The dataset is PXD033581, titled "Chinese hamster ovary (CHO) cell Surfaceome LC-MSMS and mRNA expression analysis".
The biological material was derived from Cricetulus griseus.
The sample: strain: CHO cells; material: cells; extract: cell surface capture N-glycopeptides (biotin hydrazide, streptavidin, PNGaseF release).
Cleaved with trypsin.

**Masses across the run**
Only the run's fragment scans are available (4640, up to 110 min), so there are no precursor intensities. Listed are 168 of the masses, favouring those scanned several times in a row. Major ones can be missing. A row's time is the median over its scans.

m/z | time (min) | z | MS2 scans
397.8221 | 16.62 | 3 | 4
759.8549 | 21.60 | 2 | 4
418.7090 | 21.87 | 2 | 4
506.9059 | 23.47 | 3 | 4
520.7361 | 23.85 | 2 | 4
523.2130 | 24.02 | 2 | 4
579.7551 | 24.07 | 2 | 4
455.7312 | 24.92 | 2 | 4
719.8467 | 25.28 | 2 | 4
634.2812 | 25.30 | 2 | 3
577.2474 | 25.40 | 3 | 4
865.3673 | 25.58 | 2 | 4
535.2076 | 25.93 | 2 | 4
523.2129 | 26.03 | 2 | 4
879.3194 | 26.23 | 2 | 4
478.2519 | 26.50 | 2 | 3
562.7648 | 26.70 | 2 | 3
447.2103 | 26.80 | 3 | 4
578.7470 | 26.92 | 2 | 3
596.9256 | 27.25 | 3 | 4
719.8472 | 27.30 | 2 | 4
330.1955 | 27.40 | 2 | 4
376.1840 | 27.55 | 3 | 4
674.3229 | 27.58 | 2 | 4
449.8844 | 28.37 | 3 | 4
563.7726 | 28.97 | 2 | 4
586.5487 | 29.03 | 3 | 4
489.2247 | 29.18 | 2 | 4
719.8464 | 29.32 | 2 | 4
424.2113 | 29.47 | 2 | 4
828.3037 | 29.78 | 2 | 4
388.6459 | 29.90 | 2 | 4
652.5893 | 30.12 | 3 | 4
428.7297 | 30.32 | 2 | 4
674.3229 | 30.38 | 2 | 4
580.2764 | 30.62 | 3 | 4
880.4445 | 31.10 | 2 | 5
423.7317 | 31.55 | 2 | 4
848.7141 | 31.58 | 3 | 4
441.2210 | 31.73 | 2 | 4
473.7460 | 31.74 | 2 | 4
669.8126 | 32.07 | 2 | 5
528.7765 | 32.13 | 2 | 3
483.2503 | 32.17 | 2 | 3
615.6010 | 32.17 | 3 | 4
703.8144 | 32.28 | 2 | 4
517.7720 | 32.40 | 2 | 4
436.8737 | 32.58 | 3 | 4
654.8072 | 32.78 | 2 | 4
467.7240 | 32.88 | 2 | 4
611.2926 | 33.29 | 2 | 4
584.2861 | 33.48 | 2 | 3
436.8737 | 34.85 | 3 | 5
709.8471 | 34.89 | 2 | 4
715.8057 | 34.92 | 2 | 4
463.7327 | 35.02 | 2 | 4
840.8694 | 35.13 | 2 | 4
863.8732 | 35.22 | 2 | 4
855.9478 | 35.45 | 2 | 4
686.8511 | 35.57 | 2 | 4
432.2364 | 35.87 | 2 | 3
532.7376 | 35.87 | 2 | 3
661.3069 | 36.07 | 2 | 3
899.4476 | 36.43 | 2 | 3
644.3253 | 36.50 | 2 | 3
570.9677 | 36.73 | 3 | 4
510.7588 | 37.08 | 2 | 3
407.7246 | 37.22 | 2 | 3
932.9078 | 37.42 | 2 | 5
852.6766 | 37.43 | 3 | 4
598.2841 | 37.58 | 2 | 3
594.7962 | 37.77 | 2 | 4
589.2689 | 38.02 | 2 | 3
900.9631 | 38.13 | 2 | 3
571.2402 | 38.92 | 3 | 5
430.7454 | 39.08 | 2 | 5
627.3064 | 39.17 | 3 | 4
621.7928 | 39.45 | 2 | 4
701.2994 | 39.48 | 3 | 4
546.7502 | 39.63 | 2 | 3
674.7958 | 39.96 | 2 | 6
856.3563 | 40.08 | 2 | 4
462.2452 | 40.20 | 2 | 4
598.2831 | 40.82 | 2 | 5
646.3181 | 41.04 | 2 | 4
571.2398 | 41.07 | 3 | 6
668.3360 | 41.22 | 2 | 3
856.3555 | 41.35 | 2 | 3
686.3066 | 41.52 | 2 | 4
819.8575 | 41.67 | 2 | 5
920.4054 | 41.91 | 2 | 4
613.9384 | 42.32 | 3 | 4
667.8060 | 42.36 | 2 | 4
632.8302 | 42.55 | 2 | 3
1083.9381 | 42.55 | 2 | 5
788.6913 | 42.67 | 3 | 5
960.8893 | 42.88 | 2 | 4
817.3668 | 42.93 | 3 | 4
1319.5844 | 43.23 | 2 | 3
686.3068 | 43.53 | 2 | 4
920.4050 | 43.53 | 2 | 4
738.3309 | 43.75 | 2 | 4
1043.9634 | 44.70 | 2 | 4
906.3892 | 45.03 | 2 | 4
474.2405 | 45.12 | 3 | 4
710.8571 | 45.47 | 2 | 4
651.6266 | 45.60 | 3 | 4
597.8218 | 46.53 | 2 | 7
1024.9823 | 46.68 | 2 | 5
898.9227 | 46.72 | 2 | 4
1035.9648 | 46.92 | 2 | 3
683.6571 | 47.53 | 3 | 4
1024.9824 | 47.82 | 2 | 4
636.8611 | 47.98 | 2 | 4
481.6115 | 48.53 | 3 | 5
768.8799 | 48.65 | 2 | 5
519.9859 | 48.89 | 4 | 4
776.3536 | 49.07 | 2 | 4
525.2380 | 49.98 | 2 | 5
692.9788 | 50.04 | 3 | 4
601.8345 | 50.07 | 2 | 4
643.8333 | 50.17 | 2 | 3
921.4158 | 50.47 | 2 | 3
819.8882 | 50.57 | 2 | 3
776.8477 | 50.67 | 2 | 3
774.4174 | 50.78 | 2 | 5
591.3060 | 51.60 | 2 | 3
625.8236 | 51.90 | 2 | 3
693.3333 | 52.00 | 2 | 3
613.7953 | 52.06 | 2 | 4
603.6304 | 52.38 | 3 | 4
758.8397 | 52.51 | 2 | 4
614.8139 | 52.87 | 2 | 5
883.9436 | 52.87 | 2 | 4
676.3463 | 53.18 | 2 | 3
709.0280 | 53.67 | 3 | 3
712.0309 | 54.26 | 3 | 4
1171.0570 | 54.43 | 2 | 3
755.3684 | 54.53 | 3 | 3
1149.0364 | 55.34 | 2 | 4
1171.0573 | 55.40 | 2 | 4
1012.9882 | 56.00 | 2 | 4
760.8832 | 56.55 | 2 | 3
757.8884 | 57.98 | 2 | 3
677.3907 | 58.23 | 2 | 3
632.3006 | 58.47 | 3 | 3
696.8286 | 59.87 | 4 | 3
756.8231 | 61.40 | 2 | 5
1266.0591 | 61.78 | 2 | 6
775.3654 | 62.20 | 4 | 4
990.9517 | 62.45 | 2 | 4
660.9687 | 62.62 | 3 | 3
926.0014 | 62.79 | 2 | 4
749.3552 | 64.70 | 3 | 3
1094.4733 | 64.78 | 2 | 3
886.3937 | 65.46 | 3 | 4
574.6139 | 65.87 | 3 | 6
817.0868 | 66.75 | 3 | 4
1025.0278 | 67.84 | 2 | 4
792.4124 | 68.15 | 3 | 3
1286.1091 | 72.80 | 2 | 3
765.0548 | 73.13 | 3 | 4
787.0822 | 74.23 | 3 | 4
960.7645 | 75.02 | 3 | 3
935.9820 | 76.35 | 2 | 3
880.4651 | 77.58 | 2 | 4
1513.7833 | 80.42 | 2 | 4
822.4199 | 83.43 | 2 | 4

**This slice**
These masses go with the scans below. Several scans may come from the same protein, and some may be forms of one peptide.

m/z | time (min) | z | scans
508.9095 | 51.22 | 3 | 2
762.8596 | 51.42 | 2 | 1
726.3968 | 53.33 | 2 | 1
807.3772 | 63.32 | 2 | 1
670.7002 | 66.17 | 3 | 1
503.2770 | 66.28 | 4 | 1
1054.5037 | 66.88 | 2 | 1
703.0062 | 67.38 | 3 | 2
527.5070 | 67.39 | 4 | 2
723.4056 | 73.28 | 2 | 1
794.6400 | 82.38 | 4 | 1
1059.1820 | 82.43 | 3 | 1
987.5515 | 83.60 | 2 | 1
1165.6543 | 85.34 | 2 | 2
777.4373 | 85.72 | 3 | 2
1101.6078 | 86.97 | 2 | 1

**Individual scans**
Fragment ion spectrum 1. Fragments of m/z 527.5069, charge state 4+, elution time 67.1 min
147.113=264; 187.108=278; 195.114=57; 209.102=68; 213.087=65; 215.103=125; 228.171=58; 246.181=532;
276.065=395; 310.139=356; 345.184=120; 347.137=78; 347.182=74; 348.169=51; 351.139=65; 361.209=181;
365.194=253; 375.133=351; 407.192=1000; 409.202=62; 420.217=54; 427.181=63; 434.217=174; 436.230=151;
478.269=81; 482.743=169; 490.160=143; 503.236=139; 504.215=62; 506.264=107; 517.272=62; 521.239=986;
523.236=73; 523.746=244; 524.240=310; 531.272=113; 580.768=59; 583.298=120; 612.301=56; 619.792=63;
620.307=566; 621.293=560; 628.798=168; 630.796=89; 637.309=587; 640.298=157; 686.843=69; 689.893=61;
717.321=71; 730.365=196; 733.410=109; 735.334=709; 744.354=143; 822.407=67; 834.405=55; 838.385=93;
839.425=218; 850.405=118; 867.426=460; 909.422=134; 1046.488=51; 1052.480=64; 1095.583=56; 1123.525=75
Top hit: LNHAFFHPPPDVNVC[+58.0055]DVK (0.90)
Peak identities:
mz,ion
147.113,y1
246.181,y2
361.209,y3
621.293,y5
735.334,y6
834.405,y7
1046.488,y9
523.746,y9²⁺
365.194,b3
436.230,b4
583.298,b5
730.365,b6
867.426,b7
434.217,b7²⁺
482.743,b8²⁺
531.272,b9²⁺
637.309,b11²⁺
686.843,b12²⁺
228.171,y2-H2O
504.215,y4-H2O
717.321,y6-H2O
347.182,b3-H2O
348.169,b3-NH3
850.405,b7-NH3
628.798,b11-NH3²⁺
839.425,a7
187.108,DV-CO internal
195.114,PP internal
209.102,HA internal
213.087,PD internal
215.103,DV internal
310.139,PPD internal
375.133,NVC[+58.0055] internal
407.192,PPPD internal
490.160,NVC[+58.0055]D internal
506.264,PPPDV internal
620.307,PPPDVN internal

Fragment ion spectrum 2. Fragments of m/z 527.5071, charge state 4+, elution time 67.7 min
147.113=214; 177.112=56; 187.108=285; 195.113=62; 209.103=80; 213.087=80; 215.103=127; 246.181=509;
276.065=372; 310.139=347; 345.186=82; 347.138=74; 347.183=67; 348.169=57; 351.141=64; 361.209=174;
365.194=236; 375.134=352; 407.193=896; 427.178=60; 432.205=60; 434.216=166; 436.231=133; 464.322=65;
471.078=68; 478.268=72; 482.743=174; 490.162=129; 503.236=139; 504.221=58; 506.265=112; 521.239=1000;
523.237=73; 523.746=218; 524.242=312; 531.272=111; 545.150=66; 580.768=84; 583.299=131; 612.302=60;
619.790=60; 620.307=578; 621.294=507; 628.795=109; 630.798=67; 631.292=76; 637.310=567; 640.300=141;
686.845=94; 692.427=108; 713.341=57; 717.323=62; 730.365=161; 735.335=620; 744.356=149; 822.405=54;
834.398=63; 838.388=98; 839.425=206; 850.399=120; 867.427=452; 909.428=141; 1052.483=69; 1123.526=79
Same precursor as scan 1. Shared peaks include scan 1's b12²⁺, y1, y2, y3, y5, y6, y7 and y9²⁺.
Top hit: LNHAFFHPPPDVNVC[+58.0055]DVK (0.90)
Peak identities:
mz,ion
147.113,y1
246.181,y2
361.209,y3
621.294,y5
735.335,y6
834.398,y7
523.746,y9²⁺
365.194,b3
436.231,b4
583.299,b5
730.365,b6
867.427,b7
434.216,b7²⁺
482.743,b8²⁺
531.272,b9²⁺
637.310,b11²⁺
686.845,b12²⁺
717.323,y6-H2O
347.183,b3-H2O
348.169,b3-NH3
713.341,b6-NH3
850.399,b7-NH3
628.795,b11-NH3²⁺
187.108,DV-CO internal
195.113,PP internal
209.103,HA internal
213.087,PD internal
215.103,DV internal
310.139,PPD internal
375.134,NVC[+58.0055] internal
407.193,PPPD internal
432.205,FFH internal
490.162,NVC[+58.0055]D internal
506.265,PPPDV internal
620.307,PPPDVN internal

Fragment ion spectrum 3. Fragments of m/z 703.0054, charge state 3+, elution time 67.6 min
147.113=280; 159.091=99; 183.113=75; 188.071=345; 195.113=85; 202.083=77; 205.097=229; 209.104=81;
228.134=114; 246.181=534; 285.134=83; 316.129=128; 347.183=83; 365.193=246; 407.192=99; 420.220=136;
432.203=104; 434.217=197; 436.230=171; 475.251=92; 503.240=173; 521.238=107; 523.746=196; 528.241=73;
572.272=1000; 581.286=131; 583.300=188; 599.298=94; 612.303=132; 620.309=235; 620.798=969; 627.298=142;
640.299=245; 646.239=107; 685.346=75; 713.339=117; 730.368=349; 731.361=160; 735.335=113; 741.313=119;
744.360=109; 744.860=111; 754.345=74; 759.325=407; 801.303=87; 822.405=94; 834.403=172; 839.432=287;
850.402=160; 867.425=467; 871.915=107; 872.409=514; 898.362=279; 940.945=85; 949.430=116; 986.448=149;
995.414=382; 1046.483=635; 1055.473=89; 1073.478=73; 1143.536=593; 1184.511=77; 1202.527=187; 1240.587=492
The same neutral mass as scan 1, in a different charge state. Shared peaks include that scan's b7, b7²⁺, y1, y2, y6, y7, y9 and y9²⁺.
Top hit: LNHAFFHPPPDVNVC[+58.0055]DVK (0.90)
Peak identities:
mz,ion
147.113,y1
246.181,y2
735.335,y6
834.403,y7
949.430,y8
1046.483,y9
523.746,y9²⁺
1143.536,y10
572.272,y10²⁺
1240.587,y11
620.798,y11²⁺
871.915,y15²⁺
627.298,y16³⁺
228.134,b2
365.193,b3
436.230,b4
583.300,b5
730.368,b6
867.425,b7
434.217,b7²⁺
754.345,y13-NH3²⁺
347.183,b3-H2O
713.339,b6-NH3
850.402,b7-NH3
839.432,a7
195.113,PP internal
209.104,HA internal
285.134,FH internal
407.192,PPPD internal
432.203,FFH internal
503.240,HAFF internal

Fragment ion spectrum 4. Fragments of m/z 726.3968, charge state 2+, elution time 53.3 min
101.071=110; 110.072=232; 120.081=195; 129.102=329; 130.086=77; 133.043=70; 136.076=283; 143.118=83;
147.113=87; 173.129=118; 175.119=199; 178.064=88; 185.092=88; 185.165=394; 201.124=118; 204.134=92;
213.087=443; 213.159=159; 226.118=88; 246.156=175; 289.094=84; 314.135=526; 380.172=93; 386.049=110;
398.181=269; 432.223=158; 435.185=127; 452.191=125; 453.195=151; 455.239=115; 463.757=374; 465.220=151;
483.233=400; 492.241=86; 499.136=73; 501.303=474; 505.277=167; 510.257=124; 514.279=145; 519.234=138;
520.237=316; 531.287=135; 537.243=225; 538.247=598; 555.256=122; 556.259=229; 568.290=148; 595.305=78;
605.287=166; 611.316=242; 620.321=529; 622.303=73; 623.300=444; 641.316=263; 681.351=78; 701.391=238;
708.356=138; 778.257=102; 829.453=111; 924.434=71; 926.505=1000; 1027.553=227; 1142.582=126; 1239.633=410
Top hit: VLPDTPQGLVGEAR (0.99)
Peak identities:
mz,ion
175.119,y1
246.156,y2
432.223,y4
531.287,y5
701.391,y7
829.453,y8
926.505,y9
463.757,y9²⁺
1027.553,y10
514.279,y10²⁺
1142.582,y11
1239.633,y12
620.321,y12²⁺
213.159,b2
455.239,y9-NH3²⁺
505.277,y10-H2O²⁺
611.316,y12-H2O²⁺
185.165,a2
314.135,PDT internal
101.071,Imm-Q

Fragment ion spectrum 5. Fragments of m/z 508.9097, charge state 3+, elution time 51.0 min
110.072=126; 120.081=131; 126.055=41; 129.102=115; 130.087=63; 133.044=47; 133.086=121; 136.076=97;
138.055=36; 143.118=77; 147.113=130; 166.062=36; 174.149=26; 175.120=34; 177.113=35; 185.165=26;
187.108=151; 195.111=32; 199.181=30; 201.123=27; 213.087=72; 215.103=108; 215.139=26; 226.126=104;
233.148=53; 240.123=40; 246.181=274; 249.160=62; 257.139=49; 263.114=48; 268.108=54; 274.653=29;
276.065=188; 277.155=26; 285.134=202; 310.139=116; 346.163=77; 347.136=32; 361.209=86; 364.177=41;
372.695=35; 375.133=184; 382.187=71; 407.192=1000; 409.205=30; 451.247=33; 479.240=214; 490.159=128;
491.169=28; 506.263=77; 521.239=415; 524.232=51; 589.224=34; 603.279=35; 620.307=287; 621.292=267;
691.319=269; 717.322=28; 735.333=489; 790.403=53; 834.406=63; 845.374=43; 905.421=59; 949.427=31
Compared with scan 3, the neutral mass is about 582.29 Da lighter. The peaks in common include scan 3's y1, y2, y6, y7 and y8. Shifted by that mass: that scan's b7 to 285.134 (b2 here).
Top hit: FHPPPDVNVC[+58.0055]DVK (0.90)
Peak identities:
mz,ion
147.113,y1
246.181,y2
361.209,y3
621.292,y5
735.333,y6
834.406,y7
949.427,y8
285.134,b2
382.187,b3
479.240,b4
240.123,b4²⁺
691.319,b6
346.163,b6²⁺
129.102,y1-H2O
130.087,y1-NH3
603.279,y5-H2O
717.322,y6-H2O
364.177,b3-H2O
257.139,a2
451.247,a4
310.139,PPD internal
375.133,NVC[+58.0055] internal
407.192,PPPD internal
490.159,NVC[+58.0055]D internal
506.263,PPPDV internal
620.307,PPPDVN internal
110.072,Imm-H
120.081,Imm-F

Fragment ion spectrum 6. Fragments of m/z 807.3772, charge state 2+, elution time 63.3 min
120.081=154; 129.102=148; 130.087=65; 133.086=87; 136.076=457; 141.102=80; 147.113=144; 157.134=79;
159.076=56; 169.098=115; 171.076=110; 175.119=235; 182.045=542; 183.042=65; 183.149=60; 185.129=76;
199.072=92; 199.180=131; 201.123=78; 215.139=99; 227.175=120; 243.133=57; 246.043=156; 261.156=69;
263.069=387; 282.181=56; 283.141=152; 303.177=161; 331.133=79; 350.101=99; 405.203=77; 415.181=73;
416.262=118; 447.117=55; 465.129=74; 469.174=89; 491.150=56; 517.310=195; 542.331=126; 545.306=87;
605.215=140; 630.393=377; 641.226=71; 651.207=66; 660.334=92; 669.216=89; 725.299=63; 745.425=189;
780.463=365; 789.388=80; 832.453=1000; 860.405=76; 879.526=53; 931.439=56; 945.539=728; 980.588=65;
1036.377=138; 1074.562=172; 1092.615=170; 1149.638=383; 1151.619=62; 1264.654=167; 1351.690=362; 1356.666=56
Top hit: DM[+15.9949]SDGFISN[+0.9840]LTIQR (0.99)
Peak identities:
mz,ion
175.119,y1
303.177,y2
416.262,y3
517.310,y4
630.393,y5
745.425,y6
832.453,y7
945.539,y8
1092.615,y9
1149.638,y10
1264.654,y11
1351.690,y12
263.069,b2
350.101,b3
465.129,b4
669.216,b6
199.072,b2-CH4SO
447.117,b4-H2O
651.207,b6-H2O
641.226,a6
201.123,IS internal
215.139,LT internal
120.081,Imm-F

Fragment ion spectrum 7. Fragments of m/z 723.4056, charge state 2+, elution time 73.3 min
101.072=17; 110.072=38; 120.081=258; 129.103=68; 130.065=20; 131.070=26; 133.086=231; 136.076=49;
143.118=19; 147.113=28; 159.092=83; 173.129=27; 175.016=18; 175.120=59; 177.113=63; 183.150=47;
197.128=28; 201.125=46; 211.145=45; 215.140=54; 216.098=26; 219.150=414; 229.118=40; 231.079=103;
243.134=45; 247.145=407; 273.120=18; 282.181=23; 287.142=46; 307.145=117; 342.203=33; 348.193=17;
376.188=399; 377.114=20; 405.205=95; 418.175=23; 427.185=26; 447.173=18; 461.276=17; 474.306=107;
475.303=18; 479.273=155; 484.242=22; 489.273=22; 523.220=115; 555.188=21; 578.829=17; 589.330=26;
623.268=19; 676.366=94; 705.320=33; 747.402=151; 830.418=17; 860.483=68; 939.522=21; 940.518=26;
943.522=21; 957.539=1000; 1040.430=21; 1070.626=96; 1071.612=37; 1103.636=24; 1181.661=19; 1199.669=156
Top hit: FVELPLASDVSLR (0.99)
Peak identities:
mz,ion
175.120,y1
474.306,y4
589.330,y5
676.366,y6
747.402,y7
860.483,y8
957.539,y9
479.273,y9²⁺
1070.626,y10
1199.669,y11
247.145,b2
376.188,b3
489.273,b4
939.522,y9-H2O
940.518,y9-NH3
1181.661,y11-H2O
219.150,a2
348.193,a3
461.276,a4
173.129,SL-CO internal
183.150,LP-CO internal
201.125,SL internal
211.145,LP internal
215.140,EL-CO internal
229.118,VE internal
243.134,EL internal
282.181,PLA internal
342.203,VEL internal
484.242,PLASD internal
120.081,Imm-F

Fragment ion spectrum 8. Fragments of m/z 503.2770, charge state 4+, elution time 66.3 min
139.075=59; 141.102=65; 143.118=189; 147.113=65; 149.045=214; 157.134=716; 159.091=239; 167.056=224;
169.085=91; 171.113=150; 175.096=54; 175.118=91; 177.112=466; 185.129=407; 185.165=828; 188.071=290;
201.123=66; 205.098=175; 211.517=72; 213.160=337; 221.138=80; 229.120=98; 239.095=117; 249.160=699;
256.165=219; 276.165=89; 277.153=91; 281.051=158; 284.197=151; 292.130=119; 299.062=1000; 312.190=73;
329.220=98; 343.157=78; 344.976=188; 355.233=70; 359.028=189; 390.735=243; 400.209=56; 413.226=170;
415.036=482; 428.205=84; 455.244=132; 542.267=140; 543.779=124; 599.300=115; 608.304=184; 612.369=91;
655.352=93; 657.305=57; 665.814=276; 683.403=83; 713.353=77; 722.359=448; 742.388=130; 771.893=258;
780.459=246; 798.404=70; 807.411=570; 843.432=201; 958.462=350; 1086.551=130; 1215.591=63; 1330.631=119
Top hit: LVAIAVIDEKN[+0.9840]TSLEHTR (0.99)
Peak identities:
mz,ion
175.118,y1
276.165,y2
413.226,y3
542.267,y4
655.352,y5
742.388,y6
843.432,y7
958.462,y8
1086.551,y9
543.779,y9²⁺
1215.591,y10
608.304,y10²⁺
1330.631,y11
665.814,y11²⁺
722.359,y12²⁺
771.893,y13²⁺
807.411,y14²⁺
213.160,b2
284.197,b3
599.300,y10-H2O²⁺
657.305,y11-NH3²⁺
713.353,y12-H2O²⁺
798.404,y14-H2O²⁺
185.165,a2
256.165,AIA internal
355.233,VAIA internal

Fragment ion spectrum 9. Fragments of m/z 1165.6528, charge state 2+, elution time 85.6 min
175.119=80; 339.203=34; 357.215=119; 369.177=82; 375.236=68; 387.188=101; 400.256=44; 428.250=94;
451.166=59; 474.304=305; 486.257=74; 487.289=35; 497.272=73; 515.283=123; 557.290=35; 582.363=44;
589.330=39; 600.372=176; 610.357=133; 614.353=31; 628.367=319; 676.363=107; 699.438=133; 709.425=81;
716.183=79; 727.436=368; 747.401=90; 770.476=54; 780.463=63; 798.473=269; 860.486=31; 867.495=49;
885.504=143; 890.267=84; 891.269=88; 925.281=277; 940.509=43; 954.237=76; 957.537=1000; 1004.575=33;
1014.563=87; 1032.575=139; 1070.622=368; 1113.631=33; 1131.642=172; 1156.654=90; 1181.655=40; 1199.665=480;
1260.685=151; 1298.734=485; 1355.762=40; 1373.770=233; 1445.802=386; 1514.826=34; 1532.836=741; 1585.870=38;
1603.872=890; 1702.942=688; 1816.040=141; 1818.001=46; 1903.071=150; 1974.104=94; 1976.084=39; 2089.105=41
Compared with scan 7, this peptide measures about 884.49 Da heavier. The peaks in common include that scan's y4, y5, y6, y7, y8, y9, y10 and y11. Shifted by that mass: that scan's b2 to 1131.642 (b11 here), b3 to 1260.685 (b12 here), b4 to 1373.770 (b13 here).
Top hit: KLN[+0.9840]ASIVASFVELPLASDVSLR (0.95)
Peak identities:
mz,ion
175.119,y1
375.236,y3
474.304,y4
589.330,y5
676.363,y6
747.401,y7
860.486,y8
957.537,y9
1070.622,y10
1199.665,y11
1298.734,y12
1445.802,y13
1532.836,y14
1603.872,y15
1702.942,y16
1816.040,y17
1903.071,y18
1974.104,y19
2089.105,y20
357.215,b3
428.250,b4
515.283,b5
628.367,b6
727.436,b7
798.473,b8
885.504,b9
1032.575,b10
1131.642,b11
1260.685,b12
1373.770,b13
940.509,y9-NH3
1181.655,y11-H2O
1514.826,y14-H2O
1585.870,y15-H2O
339.203,b3-H2O
497.272,b5-H2O
610.357,b6-H2O
709.425,b7-H2O
780.463,b8-H2O
867.495,b9-H2O
1014.563,b10-H2O
1113.631,b11-H2O
1355.762,b13-H2O
400.256,a4
487.289,a5
600.372,a6
699.438,a7
770.476,a8
1004.575,a10
1156.654,p-H2O²⁺
387.188,LN[+0.9840]AS internal

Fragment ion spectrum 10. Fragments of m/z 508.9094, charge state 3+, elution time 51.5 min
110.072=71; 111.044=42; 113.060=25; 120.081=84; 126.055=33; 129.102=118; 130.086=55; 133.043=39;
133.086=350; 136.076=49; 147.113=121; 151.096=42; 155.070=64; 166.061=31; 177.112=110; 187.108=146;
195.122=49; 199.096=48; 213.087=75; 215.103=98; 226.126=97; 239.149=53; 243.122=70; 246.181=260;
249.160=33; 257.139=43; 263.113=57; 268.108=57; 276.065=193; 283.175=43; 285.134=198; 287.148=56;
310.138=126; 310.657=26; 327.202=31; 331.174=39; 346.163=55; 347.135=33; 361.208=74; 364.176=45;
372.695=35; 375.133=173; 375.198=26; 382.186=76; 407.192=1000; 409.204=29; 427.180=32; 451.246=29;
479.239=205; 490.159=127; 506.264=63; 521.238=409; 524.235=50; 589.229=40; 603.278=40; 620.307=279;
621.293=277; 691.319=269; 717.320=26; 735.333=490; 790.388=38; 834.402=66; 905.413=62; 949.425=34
Same precursor as scan 5. The peaks in common include that scan's b6²⁺, y1, y2, y3, y5, y6, y7 and y8.
Top hit: FHPPPDVNVC[+58.0055]DVK (0.90)
Peak identities:
mz,ion
147.113,y1
246.181,y2
361.208,y3
621.293,y5
735.333,y6
834.402,y7
949.425,y8
285.134,b2
382.186,b3
479.239,b4
691.319,b6
346.163,b6²⁺
790.388,b7
129.102,y1-H2O
130.086,y1-NH3
603.278,y5-H2O
717.320,y6-H2O
364.176,b3-H2O
257.139,a2
451.246,a4
310.138,PPD internal
375.133,NVC[+58.0055] internal
407.192,PPPD internal
490.159,NVC[+58.0055]D internal
506.264,PPPDV internal
620.307,PPPDVN internal
110.072,Imm-H
120.081,Imm-F

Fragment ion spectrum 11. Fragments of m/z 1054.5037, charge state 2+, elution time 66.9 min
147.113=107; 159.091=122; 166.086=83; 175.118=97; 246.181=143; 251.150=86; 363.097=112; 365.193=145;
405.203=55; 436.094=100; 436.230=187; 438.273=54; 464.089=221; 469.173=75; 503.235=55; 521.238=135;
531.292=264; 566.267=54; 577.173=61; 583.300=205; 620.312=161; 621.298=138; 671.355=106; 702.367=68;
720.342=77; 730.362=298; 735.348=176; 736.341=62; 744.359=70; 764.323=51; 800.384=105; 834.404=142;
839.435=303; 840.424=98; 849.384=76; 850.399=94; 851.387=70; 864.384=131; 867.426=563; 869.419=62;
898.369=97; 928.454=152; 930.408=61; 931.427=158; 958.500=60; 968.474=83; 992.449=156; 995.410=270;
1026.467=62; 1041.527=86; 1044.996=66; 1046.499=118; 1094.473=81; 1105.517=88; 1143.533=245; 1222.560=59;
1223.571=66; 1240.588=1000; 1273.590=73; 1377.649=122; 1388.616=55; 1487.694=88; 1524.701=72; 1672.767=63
Top hit: LNHAFFHPPPDVNVC[+58.0055]DVK with an M+1 precursor (0.90)
Peak identities:
mz,ion
147.113,y1
246.181,y2
621.298,y5
834.404,y7
1143.533,y10
1240.588,y11
1377.649,y12
365.193,b3
436.230,b4
583.300,b5
730.362,b6
867.426,b7
931.427,b16²⁺
1223.571,y11-NH3
566.267,b5-NH3
850.399,b7-NH3
839.435,a7
1044.996,p-H2O²⁺

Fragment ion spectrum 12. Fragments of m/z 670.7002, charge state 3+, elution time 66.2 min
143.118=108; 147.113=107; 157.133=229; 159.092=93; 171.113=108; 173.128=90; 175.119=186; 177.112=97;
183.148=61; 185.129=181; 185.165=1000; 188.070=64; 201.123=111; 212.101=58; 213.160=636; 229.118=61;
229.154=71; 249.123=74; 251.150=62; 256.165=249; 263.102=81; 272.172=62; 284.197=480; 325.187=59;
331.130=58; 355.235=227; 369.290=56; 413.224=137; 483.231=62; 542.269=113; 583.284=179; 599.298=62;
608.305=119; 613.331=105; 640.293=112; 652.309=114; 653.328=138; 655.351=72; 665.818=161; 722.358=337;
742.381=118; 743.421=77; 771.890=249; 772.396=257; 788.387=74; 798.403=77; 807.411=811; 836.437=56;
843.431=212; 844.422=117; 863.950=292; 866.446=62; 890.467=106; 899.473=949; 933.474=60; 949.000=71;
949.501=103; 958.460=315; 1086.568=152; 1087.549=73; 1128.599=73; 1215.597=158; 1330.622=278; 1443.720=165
The same neutral mass as scan 8, in a different charge state and at about the same time. Shared peaks include that scan's y9, y10, y10²⁺, y11, y11²⁺, y12²⁺, y13²⁺ and y14²⁺.
Top hit: LVAIAVIDEKN[+0.9840]TSLEHTR (0.99)
Peak identities:
mz,ion
175.119,y1
413.224,y3
542.269,y4
655.351,y5
742.381,y6
843.431,y7
958.460,y8
1086.568,y9
1215.597,y10
608.305,y10²⁺
1330.622,y11
665.818,y11²⁺
1443.720,y12
722.358,y12²⁺
771.890,y13²⁺
807.411,y14²⁺
863.950,y15²⁺
899.473,y16²⁺
949.000,y17²⁺
213.160,b2
284.197,b3
599.298,y10-H2O²⁺
798.403,y14-H2O²⁺
890.467,y16-H2O²⁺
185.165,a2
143.118,VA-CO internal
157.133,AI-CO internal
171.113,VA internal
173.128,SL-CO internal
185.129,AI internal
201.123,SL internal
229.118,ID internal
256.165,AIA internal
355.235,VAIA internal
772.396,y13²⁺ 13C
949.501,y17²⁺ 13C

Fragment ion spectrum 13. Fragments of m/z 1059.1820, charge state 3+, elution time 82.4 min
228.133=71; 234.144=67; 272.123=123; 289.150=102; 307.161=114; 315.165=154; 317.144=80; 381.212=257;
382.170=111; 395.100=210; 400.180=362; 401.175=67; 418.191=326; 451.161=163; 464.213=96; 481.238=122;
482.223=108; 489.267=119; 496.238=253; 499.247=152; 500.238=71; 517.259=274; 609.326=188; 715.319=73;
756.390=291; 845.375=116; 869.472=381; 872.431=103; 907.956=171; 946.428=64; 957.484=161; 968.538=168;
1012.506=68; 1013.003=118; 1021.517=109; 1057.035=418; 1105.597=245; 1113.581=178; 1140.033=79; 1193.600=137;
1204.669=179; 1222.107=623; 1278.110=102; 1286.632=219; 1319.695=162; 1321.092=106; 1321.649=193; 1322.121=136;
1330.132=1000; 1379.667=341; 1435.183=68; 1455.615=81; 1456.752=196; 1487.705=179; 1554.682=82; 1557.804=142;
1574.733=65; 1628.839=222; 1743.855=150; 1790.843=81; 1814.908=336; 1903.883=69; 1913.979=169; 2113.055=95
Top hit: TTSQVSEGC[+58.0055]IAQVANATHDVHVLFLDFSK (0.90)
Peak identities:
mz,ion
234.144,y2
381.212,y3
496.238,y4
609.326,y5
756.390,y6
869.472,y7
968.538,y8
1105.597,y9
1204.669,y10
1319.695,y11
1456.752,y12
1557.804,y13
1628.839,y14
1193.600,y21²⁺
1222.107,y22²⁺
1286.632,y23²⁺
1330.132,y24²⁺
1379.667,y25²⁺
418.191,b4
517.259,b5
1012.506,y18-NH3²⁺
1278.110,y23-NH3²⁺
1435.183,y26-NH3²⁺
272.123,b3-H2O
400.180,b4-H2O
499.247,b5-H2O
500.238,b5-NH3
715.319,b7-H2O
489.267,a5
228.133,QV internal
315.165,SQV internal
317.144,TSQ internal
1013.003,y18-NH3²⁺ 13C

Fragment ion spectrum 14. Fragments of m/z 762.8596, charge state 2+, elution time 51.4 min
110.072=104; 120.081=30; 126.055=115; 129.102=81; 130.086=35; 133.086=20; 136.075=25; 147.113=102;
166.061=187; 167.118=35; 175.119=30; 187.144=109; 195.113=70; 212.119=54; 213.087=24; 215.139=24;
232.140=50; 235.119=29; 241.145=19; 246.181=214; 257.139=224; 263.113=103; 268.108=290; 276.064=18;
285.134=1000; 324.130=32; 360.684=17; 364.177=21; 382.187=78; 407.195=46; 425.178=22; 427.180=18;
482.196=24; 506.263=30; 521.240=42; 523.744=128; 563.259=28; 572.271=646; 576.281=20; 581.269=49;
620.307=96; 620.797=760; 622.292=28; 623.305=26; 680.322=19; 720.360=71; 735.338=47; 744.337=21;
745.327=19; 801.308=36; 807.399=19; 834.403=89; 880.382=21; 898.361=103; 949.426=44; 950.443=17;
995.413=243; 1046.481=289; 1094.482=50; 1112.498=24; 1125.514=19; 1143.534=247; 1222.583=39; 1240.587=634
Same neutral mass as scan 10, at another charge and at about the same time. Recurring here: scan 10's b2, b3, y1, y2, y6, y7 and y8.
Top hit: FHPPPDVNVC[+58.0055]DVK (0.90)
Peak identities:
mz,ion
147.113,y1
246.181,y2
735.338,y6
834.403,y7
949.426,y8
1046.481,y9
523.744,y9²⁺
1143.534,y10
572.271,y10²⁺
1240.587,y11
620.797,y11²⁺
285.134,b2
382.187,b3
129.102,y1-H2O
130.086,y1-NH3
1125.514,y10-H2O
1222.583,y11-H2O
680.322,y12-H2O²⁺
364.177,b3-H2O
257.139,a2
167.118,PP-CO internal
195.113,PP internal
213.087,PD internal
235.119,HP internal
407.195,PPPD internal
506.263,PPPDV internal
620.307,PPPDVN internal
110.072,Imm-H
120.081,Imm-F

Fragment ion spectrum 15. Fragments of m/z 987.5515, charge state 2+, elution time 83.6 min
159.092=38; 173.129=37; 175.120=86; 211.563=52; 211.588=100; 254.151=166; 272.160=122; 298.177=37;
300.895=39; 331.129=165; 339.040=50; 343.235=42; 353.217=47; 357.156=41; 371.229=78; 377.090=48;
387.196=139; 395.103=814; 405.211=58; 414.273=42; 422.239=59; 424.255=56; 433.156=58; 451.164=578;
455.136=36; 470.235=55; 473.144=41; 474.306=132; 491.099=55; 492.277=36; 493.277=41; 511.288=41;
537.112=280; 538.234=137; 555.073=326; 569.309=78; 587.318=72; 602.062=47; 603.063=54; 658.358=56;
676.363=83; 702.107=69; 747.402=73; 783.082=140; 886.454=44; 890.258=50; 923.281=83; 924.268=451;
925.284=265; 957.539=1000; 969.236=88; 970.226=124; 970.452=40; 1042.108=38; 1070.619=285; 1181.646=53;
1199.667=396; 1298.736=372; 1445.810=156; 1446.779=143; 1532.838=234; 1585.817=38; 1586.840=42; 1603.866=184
Relative to scan 7, the neutral mass is about 528.29 Da heavier. The peaks in common include scan 7's y1, y4, y7, y9, y10 and y11.
Top hit: ASIVASFVELPLASDVSLR (0.99)
Peak identities:
mz,ion
175.120,y1
474.306,y4
747.402,y7
957.539,y9
1070.619,y10
1199.667,y11
1445.810,y13
1532.838,y14
1603.866,y15
272.160,b3
371.229,b4
676.363,b7
1298.736,b13
1181.646,y11-H2O
1586.840,y15-NH3
254.151,b3-H2O
353.217,b4-H2O
424.255,b5-H2O
511.288,b6-H2O
658.358,b7-H2O
886.454,b9-H2O
343.235,a4

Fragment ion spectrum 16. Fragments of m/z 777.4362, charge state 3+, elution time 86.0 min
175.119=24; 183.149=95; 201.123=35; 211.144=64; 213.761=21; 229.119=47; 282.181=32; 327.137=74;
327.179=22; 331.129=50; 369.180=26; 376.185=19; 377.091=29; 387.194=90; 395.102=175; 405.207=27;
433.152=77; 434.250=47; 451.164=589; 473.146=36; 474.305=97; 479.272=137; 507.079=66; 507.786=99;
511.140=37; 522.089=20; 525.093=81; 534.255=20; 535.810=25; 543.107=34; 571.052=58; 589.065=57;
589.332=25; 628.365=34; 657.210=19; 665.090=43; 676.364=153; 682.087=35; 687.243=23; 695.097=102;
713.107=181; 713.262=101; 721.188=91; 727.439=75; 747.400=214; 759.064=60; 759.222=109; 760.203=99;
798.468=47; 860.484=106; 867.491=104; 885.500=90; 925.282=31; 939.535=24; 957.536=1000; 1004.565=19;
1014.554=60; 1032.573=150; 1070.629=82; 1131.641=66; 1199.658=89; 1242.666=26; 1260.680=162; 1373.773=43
Same neutral mass as scan 9, at another charge and at about the same time. Shared peaks include that scan's y4, y5, y6, y7, y8, y9, y10 and y11.
Top hit: KLN[+0.9840]ASIVASFVELPLASDVSLR (0.95)
Peak identities:
mz,ion
175.119,y1
474.305,y4
589.332,y5
676.364,y6
747.400,y7
860.484,y8
957.536,y9
479.272,y9²⁺
1070.629,y10
535.810,y10²⁺
1199.658,y11
628.365,b6
727.439,b7
798.468,b8
885.500,b9
1032.573,b10
1131.641,b11
1260.680,b12
1373.773,b13
939.535,y9-H2O
867.491,b9-H2O
434.250,b9-H2O²⁺
1014.554,b10-H2O
507.786,b10-H2O²⁺
1242.666,b12-H2O
183.149,LP-CO internal
201.123,SI internal
211.144,LP internal
229.119,LN[+0.9840] internal
282.181,PLA internal
376.185,FVE internal

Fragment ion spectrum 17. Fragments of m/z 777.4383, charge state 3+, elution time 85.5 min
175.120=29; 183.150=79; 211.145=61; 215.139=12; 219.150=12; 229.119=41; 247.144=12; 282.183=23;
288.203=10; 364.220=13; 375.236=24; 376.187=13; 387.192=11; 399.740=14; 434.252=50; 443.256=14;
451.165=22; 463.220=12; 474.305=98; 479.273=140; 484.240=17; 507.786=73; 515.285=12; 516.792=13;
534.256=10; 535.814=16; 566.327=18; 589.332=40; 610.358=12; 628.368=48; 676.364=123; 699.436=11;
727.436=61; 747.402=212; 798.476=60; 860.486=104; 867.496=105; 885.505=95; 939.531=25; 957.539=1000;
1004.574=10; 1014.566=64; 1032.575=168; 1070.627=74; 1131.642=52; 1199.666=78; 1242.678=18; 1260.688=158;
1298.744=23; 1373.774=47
Same neutral mass as scan 9, in a different charge state and at about the same time. Shared peaks include scan 9's y5, y6, y7, y8, y9, y10, y11 and y12.
Top hit: KLN[+0.9840]ASIVASFVELPLASDVSLR (0.95)
Peak identities:
mz,ion
175.120,y1
288.203,y2
375.236,y3
474.305,y4
589.332,y5
676.364,y6
747.402,y7
860.486,y8
957.539,y9
479.273,y9²⁺
1070.627,y10
535.814,y10²⁺
1199.666,y11
1298.744,y12
515.285,b5
628.368,b6
727.436,b7
364.220,b7²⁺
798.476,b8
399.740,b8²⁺
885.505,b9
443.256,b9²⁺
1032.575,b10
516.792,b10²⁺
1131.642,b11
566.327,b11²⁺
1260.688,b12
1373.774,b13
939.531,y9-H2O
610.358,b6-H2O
867.496,b9-H2O
434.252,b9-H2O²⁺
1014.566,b10-H2O
507.786,b10-H2O²⁺
1242.678,b12-H2O
1004.574,a10
183.150,LP-CO internal
211.145,LP internal
219.150,FV-CO internal
229.119,LN[+0.9840] internal
247.144,FV internal
282.183,PLA internal
376.187,FVE internal
463.220,SFVE internal
484.240,PLASD internal

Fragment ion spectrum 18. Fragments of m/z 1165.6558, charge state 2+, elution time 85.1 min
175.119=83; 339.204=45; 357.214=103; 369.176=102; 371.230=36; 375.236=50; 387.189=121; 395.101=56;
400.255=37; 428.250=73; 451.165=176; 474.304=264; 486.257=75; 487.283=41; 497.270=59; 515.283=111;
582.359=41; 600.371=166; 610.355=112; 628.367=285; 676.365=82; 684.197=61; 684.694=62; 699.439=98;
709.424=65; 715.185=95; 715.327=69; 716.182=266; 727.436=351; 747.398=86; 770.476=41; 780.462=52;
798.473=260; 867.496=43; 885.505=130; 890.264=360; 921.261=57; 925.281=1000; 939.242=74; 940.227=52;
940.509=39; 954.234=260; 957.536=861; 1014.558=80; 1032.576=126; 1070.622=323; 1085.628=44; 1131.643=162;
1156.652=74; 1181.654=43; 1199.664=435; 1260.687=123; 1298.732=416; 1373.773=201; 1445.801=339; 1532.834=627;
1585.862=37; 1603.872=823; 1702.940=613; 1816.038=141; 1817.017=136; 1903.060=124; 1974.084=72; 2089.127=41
Same neutral mass as scan 17, at another charge and at about the same time. Shared peaks include scan 17's y3, y4, y6, y7, y9, y10, y11 and y12.
Top hit: KLN[+0.9840]ASIVASFVELPLASDVSLR (0.98)
Peak identities:
mz,ion
175.119,y1
375.236,y3
474.304,y4
676.365,y6
747.398,y7
957.536,y9
1070.622,y10
1199.664,y11
1298.732,y12
1445.801,y13
1532.834,y14
1603.872,y15
1702.940,y16
1816.038,y17
1903.060,y18
1974.084,y19
2089.127,y20
357.214,b3
428.250,b4
515.283,b5
628.367,b6
727.436,b7
798.473,b8
885.505,b9
1032.576,b10
1131.643,b11
1260.687,b12
1373.773,b13
940.509,y9-NH3
1181.654,y11-H2O
1585.862,y15-H2O
339.204,b3-H2O
497.270,b5-H2O
610.355,b6-H2O
709.424,b7-H2O
780.462,b8-H2O
867.496,b9-H2O
1014.558,b10-H2O
400.255,a4
600.371,a6
699.439,a7
770.476,a8
1156.652,p-H2O²⁺
371.230,ASIV internal
387.189,LN[+0.9840]AS internal

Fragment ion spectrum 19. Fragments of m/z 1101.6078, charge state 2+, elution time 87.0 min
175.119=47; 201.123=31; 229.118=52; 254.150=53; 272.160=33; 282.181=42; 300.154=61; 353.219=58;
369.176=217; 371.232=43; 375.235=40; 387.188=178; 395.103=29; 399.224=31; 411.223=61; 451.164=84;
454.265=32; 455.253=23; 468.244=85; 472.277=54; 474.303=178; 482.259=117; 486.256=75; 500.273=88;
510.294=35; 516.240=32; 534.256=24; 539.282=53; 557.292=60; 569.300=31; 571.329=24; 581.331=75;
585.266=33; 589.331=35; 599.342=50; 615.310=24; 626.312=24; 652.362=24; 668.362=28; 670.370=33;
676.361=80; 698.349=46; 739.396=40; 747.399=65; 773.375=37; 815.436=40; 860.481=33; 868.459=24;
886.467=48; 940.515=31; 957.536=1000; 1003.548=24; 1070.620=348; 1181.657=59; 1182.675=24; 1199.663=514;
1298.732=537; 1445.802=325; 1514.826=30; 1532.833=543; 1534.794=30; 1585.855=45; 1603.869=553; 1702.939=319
Compared with scan 16, the neutral mass is about 128.09 Da lighter. Shared peaks include that scan's y4, y5, y6, y7, y8, y9, y10 and y11. Shifted by that mass: scan 16's b6 to 500.273 (b5 here), b7 to 599.342 (b6 here), b8 to 670.370 (b7 here), b11 to 1003.548 (b10 here).
Top hit: LN[+0.9840]ASIVASFVELPLASDVSLR (0.98)
Peak identities:
mz,ion
175.119,y1
375.235,y3
474.303,y4
589.331,y5
676.361,y6
747.399,y7
860.481,y8
957.536,y9
1070.620,y10
1199.663,y11
1298.732,y12
1445.802,y13
1532.833,y14
1603.869,y15
1702.939,y16
229.118,b2
300.154,b3
387.188,b4
500.273,b5
599.342,b6
670.370,b7
1003.548,b10
940.515,y9-NH3
1181.657,y11-H2O
1514.826,y14-H2O
1585.855,y15-H2O
369.176,b4-H2O
482.259,b5-H2O
581.331,b6-H2O
652.362,b7-H2O
739.396,b8-H2O
886.467,b9-H2O
201.123,a2
272.160,a3
472.277,a5
282.181,PLA internal

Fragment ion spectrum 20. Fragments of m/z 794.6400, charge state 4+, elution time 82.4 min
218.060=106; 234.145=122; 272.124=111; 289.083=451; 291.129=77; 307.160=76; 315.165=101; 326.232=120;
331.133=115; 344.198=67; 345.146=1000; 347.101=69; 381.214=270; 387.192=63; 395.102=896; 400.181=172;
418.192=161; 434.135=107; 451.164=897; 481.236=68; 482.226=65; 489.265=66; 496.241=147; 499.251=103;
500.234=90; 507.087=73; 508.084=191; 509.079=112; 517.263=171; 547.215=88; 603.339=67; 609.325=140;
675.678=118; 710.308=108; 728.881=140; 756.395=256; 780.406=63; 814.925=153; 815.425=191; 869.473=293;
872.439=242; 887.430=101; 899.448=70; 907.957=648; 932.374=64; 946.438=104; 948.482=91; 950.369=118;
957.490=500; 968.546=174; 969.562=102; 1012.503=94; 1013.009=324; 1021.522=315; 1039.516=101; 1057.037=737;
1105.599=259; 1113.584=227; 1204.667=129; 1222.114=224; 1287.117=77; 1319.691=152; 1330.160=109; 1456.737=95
The same neutral mass as scan 13, in a different charge state and at about the same time. The peaks in common include that scan's y7, y8, y9, y10, y11, y12, y22²⁺ and y24²⁺.
Top hit: TTSQVSEGC[+58.0055]IAQVANATHDVHVLFLDFSK (0.90)
Peak identities:
mz,ion
234.145,y2
381.214,y3
496.241,y4
609.325,y5
756.395,y6
869.473,y7
968.546,y8
1105.599,y9
1204.667,y10
1319.691,y11
1456.737,y12
728.881,y12²⁺
814.925,y14²⁺
1222.114,y22²⁺
1330.160,y24²⁺
418.192,b4
517.263,b5
948.482,y17-NH3²⁺
1012.503,y18-NH3²⁺
272.124,b3-H2O
400.181,b4-H2O
499.251,b5-H2O
500.234,b5-NH3
489.265,a5
315.165,SQV internal
815.425,y14²⁺ 13C

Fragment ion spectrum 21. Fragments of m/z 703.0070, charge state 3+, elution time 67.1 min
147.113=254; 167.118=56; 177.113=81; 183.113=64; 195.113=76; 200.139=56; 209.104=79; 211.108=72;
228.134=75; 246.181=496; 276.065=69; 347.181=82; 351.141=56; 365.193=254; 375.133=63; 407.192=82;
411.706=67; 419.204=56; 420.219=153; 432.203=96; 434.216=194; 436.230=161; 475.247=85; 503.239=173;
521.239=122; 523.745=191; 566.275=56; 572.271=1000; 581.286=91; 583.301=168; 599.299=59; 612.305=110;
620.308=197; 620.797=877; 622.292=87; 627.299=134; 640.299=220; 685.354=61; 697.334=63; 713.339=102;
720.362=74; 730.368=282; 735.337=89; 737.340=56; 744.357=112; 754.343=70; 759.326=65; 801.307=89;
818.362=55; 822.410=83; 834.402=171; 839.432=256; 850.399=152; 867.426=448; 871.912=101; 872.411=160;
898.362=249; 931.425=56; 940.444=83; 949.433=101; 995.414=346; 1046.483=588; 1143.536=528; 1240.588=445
The same neutral mass as scan 2, at another charge. Shared peaks include scan 2's b6, b7, b7²⁺, y1, y2, y6, y7 and y9²⁺.
Top hit: LNHAFFHPPPDVNVC[+58.0055]DVK (0.90)
Peak identities:
mz,ion
147.113,y1
246.181,y2
735.337,y6
834.402,y7
949.433,y8
1046.483,y9
523.745,y9²⁺
1143.536,y10
572.271,y10²⁺
1240.588,y11
620.797,y11²⁺
871.912,y15²⁺
940.444,y16²⁺
627.299,y16³⁺
228.134,b2
365.193,b3
436.230,b4
583.301,b5
730.368,b6
867.426,b7
434.216,b7²⁺
931.425,b16²⁺
754.343,y13-NH3²⁺
211.108,b2-NH3
347.181,b3-H2O
419.204,b4-NH3
566.275,b5-NH3
713.339,b6-NH3
850.399,b7-NH3
200.139,a2
839.432,a7
697.334,p-NH3³⁺
167.118,PP-CO internal
195.113,PP internal
209.104,HA internal
375.133,NVC[+58.0055] internal
407.192,PPPD internal
432.203,FFH internal
503.239,HAFF internal
620.308,PPPDVN internal
872.411,y15²⁺ 13C

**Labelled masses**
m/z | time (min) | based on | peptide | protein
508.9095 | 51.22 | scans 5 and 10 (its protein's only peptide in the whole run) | FHPPPDVNVC[+58.0055]DVK | Synaptophysin like 1 (A0A8C2MJ11) (rests on one peptide)
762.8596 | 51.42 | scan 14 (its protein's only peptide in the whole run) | FHPPPDVNVC[+58.0055]DVK | Synaptophysin like 1 (A0A8C2MJ11) (rests on one peptide)
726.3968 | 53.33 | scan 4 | VLPDTPQGLVGEAR | Eng
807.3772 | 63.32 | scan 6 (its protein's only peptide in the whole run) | DM[+15.9949]SDGFISN[+0.9840]LTIQR | P4ha1 (rests on one peptide)
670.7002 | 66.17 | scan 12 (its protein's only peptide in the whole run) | LVAIAVIDEKN[+0.9840]TSLEHTR | Tmx3 (rests on one peptide)
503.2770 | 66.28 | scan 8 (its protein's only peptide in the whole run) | LVAIAVIDEKN[+0.9840]TSLEHTR | Tmx3 (rests on one peptide)
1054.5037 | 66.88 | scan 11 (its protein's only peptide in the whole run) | LNHAFFHPPPDVNVC[+58.0055]DVK with an M+1 precursor | Synaptophysin like 1 (A0A8C2MJ11) (rests on one peptide)
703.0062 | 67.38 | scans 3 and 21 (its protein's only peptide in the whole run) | LNHAFFHPPPDVNVC[+58.0055]DVK | Synaptophysin like 1 (A0A8C2MJ11) (rests on one peptide)
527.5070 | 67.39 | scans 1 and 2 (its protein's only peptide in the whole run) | LNHAFFHPPPDVNVC[+58.0055]DVK | Synaptophysin like 1 (A0A8C2MJ11) (rests on one peptide)
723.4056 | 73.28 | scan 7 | FVELPLASDVSLR | Eng
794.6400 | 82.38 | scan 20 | TTSQVSEGC[+58.0055]IAQVANATHDVHVLFLDFSK | Eng
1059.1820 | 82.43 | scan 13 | TTSQVSEGC[+58.0055]IAQVANATHDVHVLFLDFSK | Eng
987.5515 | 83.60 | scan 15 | ASIVASFVELPLASDVSLR | Eng
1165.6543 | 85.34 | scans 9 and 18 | KLN[+0.9840]ASIVASFVELPLASDVSLR | Eng
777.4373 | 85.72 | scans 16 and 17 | KLN[+0.9840]ASIVASFVELPLASDVSLR | Eng
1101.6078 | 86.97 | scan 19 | LN[+0.9840]ASIVASFVELPLASDVSLR | Eng

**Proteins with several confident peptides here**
- Scans 1, 2, 3, 5, 10, 11, 14 and 21: 2 peptides of Synaptophysin like 1 (A0A8C2MJ11). These scans cover residues 84-101 of its 259 residues.
- Scans 4, 7, 9, 13, 15, 16, 17, 18, 19 and 20: 6 peptides of Endoglin (Eng, A0A8C2MBV1). These scans cover residues 45-73 and 301-336 of its 663 residues.